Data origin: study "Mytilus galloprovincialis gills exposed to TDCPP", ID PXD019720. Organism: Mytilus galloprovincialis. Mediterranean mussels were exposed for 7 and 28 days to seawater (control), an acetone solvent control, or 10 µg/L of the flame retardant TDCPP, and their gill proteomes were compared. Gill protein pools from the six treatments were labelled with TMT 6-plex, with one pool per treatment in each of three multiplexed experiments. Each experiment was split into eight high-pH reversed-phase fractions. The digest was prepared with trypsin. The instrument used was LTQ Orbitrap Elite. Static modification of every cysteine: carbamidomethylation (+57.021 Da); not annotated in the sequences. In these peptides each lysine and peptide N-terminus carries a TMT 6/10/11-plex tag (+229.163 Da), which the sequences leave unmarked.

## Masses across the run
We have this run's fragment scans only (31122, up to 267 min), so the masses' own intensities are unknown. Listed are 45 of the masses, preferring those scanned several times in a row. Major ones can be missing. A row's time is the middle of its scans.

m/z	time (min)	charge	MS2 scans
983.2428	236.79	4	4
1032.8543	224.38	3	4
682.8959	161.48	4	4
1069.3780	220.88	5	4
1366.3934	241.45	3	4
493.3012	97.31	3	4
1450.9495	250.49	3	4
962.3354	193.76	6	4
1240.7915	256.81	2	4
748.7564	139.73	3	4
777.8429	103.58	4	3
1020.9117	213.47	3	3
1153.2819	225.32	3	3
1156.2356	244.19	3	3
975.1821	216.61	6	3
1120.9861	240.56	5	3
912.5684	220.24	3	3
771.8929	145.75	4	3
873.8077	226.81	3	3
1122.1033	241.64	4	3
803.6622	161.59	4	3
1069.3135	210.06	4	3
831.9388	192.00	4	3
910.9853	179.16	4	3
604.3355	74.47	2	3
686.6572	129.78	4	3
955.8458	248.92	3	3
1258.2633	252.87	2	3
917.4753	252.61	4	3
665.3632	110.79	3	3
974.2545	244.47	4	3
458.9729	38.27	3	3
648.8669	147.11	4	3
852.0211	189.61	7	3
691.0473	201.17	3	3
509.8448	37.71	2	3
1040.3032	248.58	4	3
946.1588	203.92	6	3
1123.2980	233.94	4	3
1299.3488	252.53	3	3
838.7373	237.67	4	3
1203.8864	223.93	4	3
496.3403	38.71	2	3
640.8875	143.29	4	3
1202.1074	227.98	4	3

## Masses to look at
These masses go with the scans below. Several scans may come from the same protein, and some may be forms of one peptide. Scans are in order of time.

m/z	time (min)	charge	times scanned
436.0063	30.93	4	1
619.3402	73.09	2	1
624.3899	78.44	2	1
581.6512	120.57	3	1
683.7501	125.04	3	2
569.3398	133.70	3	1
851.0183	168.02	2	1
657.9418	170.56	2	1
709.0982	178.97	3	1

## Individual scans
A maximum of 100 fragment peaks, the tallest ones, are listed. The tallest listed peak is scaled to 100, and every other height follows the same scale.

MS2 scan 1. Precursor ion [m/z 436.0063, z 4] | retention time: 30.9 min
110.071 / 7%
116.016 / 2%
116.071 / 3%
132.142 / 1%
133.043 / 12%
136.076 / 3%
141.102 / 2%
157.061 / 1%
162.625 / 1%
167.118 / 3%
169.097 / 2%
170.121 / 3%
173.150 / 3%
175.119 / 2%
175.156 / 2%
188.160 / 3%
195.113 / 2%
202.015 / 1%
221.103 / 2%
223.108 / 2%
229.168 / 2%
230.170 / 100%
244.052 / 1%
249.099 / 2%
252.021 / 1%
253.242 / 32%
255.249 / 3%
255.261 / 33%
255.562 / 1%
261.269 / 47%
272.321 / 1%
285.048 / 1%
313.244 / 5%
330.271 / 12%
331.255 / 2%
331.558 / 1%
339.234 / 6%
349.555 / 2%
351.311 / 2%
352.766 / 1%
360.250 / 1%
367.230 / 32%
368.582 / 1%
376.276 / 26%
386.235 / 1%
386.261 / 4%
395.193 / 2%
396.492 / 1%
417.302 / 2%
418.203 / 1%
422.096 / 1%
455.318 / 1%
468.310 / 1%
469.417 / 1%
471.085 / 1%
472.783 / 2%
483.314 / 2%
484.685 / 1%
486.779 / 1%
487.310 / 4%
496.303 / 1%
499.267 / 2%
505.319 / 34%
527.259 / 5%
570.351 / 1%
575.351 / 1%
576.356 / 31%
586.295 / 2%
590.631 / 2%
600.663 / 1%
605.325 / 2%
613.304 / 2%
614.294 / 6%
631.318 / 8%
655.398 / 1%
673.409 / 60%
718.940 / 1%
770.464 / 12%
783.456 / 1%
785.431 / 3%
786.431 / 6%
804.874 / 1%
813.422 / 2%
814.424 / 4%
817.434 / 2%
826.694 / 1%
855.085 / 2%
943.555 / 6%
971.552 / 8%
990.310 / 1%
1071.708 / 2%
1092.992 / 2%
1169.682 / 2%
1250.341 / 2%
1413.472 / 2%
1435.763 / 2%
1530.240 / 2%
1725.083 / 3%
Identified fragments: 110.071 imm(H), 133.043 imm(C(cam)), 230.170 cleaved tag, 339.234 a1, 367.230 b1, 376.276 y1, 395.193 PPAE internal, 487.310 y2-18, 499.267 a2, 505.319 y2, 527.259 b2, 576.356 y3, 586.295 a3, 605.325 CSK internal, 614.294 b3, 655.398 y4-18, 673.409 y4, 770.464 y5, 943.555 a4, 971.552 b4
First choice: HCSKPPAEK (prob. 99%)

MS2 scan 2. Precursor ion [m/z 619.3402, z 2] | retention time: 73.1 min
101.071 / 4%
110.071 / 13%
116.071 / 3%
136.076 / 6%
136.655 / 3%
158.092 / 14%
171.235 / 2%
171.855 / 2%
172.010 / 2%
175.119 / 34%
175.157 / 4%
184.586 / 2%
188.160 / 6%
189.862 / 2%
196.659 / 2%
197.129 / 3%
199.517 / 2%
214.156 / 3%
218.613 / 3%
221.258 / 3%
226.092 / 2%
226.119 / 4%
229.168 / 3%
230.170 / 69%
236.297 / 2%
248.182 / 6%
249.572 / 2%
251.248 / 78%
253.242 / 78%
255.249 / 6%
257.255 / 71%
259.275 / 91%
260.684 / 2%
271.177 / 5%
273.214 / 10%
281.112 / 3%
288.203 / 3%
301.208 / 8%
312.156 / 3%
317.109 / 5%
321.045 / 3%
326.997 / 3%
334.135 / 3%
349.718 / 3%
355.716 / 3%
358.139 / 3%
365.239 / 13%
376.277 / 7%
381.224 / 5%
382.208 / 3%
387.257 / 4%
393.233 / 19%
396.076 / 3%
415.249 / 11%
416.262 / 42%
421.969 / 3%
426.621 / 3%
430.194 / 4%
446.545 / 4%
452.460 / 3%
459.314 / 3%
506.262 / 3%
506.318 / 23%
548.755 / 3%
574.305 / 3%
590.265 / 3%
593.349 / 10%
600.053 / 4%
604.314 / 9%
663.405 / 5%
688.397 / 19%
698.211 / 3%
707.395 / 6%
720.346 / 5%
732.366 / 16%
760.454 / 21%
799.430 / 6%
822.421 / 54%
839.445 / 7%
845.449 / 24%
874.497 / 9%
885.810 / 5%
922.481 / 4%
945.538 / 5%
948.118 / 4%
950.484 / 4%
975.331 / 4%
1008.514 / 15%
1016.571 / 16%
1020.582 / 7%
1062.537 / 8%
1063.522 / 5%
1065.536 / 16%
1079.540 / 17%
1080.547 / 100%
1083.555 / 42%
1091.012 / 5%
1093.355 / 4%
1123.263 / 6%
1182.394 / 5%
Identified fragments: 101.071 imm(Q), 136.076 imm(Y), 158.092 y1-17, 175.119 y1, 230.170 cleaved tag, 271.177 y2-17, 288.203 y2, 317.109 SND internal, 358.139 NDQ internal, 365.239 a1, 393.233 b1, 416.262 y3, 430.194 ISND internal, 506.318 b2, 593.349 b3, 707.395 b4, 732.366 y6, 822.421 b5, 845.449 y7, 922.481 a6, 950.484 b6
First choice: YISNDQIR (prob. 99%)

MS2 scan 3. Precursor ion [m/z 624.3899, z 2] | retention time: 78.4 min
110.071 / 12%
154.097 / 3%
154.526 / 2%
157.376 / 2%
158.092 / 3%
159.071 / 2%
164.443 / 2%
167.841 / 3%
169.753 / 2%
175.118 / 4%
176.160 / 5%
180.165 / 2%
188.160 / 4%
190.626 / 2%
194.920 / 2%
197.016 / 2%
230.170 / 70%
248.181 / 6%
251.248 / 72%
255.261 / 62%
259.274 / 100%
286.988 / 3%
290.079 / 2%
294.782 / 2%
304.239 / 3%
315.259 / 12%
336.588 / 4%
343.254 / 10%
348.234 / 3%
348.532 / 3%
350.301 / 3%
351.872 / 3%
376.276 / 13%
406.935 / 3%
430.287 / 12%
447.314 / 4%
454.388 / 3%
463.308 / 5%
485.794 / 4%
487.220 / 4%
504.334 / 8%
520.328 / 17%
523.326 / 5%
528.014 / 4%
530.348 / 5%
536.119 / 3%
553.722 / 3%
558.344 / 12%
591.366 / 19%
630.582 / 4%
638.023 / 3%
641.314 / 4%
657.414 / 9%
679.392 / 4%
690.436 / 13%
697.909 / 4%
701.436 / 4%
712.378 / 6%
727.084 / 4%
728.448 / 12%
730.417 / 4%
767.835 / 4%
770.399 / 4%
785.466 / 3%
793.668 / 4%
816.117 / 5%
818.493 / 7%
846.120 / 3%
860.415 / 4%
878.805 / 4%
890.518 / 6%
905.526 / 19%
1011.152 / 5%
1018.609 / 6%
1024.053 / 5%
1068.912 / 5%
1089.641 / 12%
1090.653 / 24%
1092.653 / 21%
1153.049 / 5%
Identified fragments: 230.170 cleaved tag, 315.259 a1, 343.254 b1, 376.276 y1, 430.287 b2, 463.308 y2, 520.328 y3, 530.348 a3, 558.344 b3, 591.366 y4, 657.414 b4, 690.436 y5, 728.448 b5, 785.466 b6, 818.493 y6, 905.526 y7
First choice: LSQVAGSK (prob. 99%)

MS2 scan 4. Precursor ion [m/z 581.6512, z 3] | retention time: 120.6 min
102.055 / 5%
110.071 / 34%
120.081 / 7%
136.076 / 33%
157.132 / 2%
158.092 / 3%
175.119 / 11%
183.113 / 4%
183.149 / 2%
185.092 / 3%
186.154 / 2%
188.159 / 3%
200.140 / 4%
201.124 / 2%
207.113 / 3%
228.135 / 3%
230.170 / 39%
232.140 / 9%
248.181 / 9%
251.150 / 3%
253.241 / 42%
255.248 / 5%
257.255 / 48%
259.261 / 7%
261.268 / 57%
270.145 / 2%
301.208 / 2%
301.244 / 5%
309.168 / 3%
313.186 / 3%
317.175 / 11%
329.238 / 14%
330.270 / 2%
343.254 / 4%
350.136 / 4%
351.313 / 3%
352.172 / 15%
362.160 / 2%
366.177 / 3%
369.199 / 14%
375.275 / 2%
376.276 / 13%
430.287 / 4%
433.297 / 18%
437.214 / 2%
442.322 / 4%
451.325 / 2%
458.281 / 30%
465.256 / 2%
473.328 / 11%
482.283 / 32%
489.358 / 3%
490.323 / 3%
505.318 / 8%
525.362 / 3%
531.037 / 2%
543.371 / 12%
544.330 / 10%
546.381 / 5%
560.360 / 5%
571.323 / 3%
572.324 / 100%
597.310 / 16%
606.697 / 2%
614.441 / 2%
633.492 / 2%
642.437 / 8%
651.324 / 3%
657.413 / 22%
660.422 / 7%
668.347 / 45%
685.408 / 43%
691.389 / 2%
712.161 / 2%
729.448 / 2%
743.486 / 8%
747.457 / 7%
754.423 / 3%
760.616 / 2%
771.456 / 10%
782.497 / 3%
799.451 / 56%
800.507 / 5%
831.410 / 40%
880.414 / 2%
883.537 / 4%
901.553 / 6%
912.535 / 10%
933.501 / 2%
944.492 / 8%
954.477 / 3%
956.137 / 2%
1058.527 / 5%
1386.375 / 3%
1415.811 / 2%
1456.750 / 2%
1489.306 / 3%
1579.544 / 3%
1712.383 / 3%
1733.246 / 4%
Identified fragments: 102.055 imm(E), 110.071 imm(H), 136.076 imm(Y), 158.092 y1-17, 175.119 y1, 200.140 NL-28 internal, 228.135 NL internal, 230.170 cleaved tag, 232.140 y2, 251.150 IH internal, 301.244 a1, 329.238 b1, 350.136 YAD internal, 352.172 y3-17, 366.177 DIH internal, 369.199 y3, 430.287 a2, 437.214 ADIH internal, 458.281 b2, 465.256 y4-17, 482.283 y4, 544.330 a3, 572.324 b3, 597.310 y5, 651.324 y6-17, 657.413 a4, 668.347 y6, 685.408 b4, 771.456 a5, 799.451 b5, 831.410 y7, 912.535 b6, 944.492 y8, 1058.527 y9
First choice: VENLNLYADIHGR (prob. 99%)

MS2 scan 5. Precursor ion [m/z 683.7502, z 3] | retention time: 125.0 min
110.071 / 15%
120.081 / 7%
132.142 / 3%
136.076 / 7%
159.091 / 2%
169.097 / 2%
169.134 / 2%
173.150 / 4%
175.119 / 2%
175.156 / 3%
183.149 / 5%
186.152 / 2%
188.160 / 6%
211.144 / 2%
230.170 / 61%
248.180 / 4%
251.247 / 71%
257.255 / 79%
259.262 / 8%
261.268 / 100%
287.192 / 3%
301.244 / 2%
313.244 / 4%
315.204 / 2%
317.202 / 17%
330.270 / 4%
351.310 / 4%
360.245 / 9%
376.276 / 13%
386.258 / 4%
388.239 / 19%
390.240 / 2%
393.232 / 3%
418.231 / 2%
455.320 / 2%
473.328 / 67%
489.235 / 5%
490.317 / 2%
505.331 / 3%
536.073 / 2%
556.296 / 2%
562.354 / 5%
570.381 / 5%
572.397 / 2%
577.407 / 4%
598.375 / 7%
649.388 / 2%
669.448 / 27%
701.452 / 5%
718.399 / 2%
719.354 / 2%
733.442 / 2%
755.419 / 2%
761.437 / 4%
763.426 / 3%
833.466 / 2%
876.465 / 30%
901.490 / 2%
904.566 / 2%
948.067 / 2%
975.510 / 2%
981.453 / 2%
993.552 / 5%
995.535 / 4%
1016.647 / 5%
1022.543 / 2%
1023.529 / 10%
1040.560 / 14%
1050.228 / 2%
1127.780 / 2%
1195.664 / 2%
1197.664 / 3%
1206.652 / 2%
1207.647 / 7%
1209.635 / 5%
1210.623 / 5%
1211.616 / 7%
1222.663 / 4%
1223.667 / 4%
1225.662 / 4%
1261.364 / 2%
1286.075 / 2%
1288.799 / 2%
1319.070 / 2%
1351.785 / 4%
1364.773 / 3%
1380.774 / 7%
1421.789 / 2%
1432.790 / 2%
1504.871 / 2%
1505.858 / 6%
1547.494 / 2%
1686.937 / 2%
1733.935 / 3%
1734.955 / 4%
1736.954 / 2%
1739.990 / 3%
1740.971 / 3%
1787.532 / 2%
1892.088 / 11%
Identified fragments: 120.081 imm(F), 136.076 imm(Y), 230.170 cleaved tag, 317.202 b1, 360.245 a2, 376.276 y1, 388.239 b2, 455.320 y2-18, 473.328 y2, 489.235 PIYD internal, 570.381 a4, 572.397 y3, 598.375 b4, 669.448 y4, 701.452 FKPV internal, 733.442 a5, 761.437 b5, 876.465 b6, 995.535 a7, 1023.529 b7, 1288.799 y7
First choice: SAPIYDFKPVPK (prob. 99%)

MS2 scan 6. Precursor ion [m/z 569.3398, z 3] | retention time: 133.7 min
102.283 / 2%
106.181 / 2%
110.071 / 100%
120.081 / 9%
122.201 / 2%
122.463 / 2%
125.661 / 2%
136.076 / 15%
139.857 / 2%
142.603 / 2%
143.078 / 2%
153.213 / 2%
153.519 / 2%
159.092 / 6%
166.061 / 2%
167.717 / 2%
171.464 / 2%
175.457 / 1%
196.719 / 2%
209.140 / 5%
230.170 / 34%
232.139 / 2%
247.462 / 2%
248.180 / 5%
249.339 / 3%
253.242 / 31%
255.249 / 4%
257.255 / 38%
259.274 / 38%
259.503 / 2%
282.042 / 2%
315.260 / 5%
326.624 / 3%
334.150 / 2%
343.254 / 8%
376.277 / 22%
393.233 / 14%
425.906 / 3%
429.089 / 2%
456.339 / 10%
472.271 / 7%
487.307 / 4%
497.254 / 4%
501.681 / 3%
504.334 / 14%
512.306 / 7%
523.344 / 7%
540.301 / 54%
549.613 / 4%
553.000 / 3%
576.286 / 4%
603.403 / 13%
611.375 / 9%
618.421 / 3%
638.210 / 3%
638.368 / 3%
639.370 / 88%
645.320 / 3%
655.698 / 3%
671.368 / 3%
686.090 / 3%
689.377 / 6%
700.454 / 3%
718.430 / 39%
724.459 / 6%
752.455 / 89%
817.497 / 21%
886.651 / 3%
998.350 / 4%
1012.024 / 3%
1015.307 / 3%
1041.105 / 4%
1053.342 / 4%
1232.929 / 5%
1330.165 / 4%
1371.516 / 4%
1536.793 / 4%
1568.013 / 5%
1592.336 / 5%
Identified fragments: 110.071 imm(H), 120.081 imm(F), 136.076 imm(Y), 230.170 cleaved tag, 376.277 y1, 393.233 b1, 487.307 y2-17, 504.334 y2, 512.306 a2, 540.301 b2, 603.403 y3, 611.375 a3, 639.370 b3, 718.430 y4, 724.459 a4, 752.455 b4, 817.497 y5
First choice: YFVLHVDVQK (prob. 99%)

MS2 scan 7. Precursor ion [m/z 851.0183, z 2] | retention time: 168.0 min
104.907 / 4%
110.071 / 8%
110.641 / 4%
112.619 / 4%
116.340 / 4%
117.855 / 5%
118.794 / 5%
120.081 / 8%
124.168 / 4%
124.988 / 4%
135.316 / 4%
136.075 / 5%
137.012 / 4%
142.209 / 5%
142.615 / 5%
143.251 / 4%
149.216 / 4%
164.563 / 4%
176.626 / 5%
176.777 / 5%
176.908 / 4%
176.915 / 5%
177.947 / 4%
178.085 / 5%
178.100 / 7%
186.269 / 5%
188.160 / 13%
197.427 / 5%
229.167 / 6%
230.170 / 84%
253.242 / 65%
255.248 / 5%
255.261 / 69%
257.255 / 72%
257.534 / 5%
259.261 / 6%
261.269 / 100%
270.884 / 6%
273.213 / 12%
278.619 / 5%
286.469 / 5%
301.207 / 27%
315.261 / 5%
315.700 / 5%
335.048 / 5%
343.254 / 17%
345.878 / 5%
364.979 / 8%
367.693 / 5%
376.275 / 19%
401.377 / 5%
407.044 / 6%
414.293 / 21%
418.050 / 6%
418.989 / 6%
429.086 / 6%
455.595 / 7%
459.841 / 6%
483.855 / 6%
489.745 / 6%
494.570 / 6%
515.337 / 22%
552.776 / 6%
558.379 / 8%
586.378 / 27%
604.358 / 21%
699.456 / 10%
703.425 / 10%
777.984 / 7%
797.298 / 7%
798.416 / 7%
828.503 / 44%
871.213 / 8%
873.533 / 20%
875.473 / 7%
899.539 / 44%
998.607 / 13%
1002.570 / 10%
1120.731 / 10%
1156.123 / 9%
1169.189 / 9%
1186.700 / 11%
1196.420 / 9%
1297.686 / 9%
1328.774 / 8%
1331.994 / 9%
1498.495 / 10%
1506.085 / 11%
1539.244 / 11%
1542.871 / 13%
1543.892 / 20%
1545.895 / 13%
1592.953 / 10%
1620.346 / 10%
Identified fragments: 230.170 cleaved tag, 273.213 a1, 301.207 b1, 376.275 y1, 414.293 b2, 515.337 b3, 558.379 a4, 586.378 b4, 604.358 y3, 699.456 b5, 703.425 y4, 828.503 b6, 873.533 y6, 899.539 b7, 998.607 b8, 1002.570 y7, 1186.700 y9
First choice: ALTALEAVVNNK (prob. 99%)

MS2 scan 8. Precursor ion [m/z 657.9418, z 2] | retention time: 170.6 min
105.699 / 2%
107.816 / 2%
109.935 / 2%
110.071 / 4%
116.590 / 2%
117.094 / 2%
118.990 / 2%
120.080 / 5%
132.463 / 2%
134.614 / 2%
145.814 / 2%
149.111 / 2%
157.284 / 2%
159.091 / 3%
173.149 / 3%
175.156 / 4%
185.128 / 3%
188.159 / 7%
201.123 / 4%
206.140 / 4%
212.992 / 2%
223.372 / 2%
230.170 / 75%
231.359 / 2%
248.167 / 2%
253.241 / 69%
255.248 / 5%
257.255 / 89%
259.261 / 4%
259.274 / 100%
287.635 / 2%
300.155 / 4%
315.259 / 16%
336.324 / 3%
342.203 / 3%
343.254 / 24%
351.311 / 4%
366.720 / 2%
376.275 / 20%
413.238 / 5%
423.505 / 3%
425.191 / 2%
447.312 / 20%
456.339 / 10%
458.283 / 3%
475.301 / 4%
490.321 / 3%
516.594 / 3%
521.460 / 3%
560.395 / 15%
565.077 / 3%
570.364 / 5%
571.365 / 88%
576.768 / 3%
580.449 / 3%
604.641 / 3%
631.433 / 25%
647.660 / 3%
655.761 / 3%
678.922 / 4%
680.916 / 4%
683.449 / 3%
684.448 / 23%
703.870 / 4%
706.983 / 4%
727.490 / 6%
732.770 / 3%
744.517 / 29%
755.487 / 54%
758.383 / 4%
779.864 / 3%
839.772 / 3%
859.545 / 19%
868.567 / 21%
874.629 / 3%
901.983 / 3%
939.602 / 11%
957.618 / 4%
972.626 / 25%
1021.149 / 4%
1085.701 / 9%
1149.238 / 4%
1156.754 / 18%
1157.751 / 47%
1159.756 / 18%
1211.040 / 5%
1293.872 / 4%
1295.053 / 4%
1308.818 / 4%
Identified fragments: 230.170 cleaved tag, 300.155 DLA internal, 315.259 a1, 342.203 LDL internal, 343.254 b1, 376.275 y1, 413.238 LDLA internal, 447.312 y2, 456.339 b2, 560.395 y3, 571.365 b3, 631.433 y4, 684.448 b4, 727.490 y5-17, 744.517 y5, 755.487 b5, 859.545 y6, 868.567 b6, 939.602 b7, 972.626 y7
First choice: LLDLALAK (prob. 99%)

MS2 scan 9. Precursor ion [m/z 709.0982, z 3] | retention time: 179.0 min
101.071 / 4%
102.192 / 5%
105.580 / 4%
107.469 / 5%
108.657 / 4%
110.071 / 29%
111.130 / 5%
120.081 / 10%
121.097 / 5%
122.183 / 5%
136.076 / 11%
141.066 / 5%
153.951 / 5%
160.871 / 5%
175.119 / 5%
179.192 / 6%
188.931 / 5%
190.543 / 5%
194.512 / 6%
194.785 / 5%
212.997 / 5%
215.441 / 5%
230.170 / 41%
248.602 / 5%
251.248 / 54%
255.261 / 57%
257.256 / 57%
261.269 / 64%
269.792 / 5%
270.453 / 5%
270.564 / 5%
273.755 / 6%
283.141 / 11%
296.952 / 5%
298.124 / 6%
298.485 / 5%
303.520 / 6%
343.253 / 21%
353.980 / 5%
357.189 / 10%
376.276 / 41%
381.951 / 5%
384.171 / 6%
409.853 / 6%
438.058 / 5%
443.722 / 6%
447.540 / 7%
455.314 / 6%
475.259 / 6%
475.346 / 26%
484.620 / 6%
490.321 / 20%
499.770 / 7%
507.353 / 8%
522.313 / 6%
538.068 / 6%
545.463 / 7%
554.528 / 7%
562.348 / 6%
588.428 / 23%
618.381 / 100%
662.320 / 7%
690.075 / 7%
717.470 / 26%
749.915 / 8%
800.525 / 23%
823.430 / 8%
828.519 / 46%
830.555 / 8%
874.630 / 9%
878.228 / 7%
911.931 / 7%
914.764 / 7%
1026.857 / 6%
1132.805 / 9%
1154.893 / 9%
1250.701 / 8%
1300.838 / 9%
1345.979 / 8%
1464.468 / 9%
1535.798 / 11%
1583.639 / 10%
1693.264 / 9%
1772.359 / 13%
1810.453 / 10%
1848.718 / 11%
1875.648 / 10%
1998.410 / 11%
Identified fragments: 101.071 imm(Q), 120.081 imm(F), 230.170 cleaved tag, 283.141 PGQ internal, 343.253 b1, 376.276 y1, 475.346 y2, 490.321 b2, 588.428 y3, 618.381 b3, 717.470 y4, 800.525 a5, 828.519 b5, 830.555 y5
First choice: IFQPLPGQGQLELVK (prob. 99%)

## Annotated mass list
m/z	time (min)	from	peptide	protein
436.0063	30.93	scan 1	HCSKPPAEK	PARP-type domain-containing protein (A0A8B6FDX7)
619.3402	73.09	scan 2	YISNDQIR	Transporter (A0A8B6HP71)
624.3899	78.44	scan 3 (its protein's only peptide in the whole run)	LSQVAGSK	Mitochondria-eating protein (A0A8B6GJI5) (rests on one peptide)
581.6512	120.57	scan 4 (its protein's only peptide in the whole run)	VENLNLYADIHGR	Translocon-associated protein subunit delta (A0A8B6GCA5) (rests on one peptide)
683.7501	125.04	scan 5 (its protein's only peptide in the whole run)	SAPIYDFKPVPK	Uncharacterized protein (A0A8B6CQP4) (rests on one peptide)
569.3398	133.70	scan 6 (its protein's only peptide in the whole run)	YFVLHVDVQK	Arpin (A0A8B6BY90) (rests on one peptide)
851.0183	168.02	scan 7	ALTALEAVVNNK	cysteine--tRNA ligase (A0A8B6F3Y2)
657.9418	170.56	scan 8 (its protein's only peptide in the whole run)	LLDLALAK	Tudor domain-containing protein 1/4/6/7 (A0A8B6FZ94) (rests on one peptide)
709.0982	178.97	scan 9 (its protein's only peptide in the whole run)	IFQPLPGQGQLELVK	Cystatin domain-containing protein (A0A8B6CUI6) (rests on one peptide)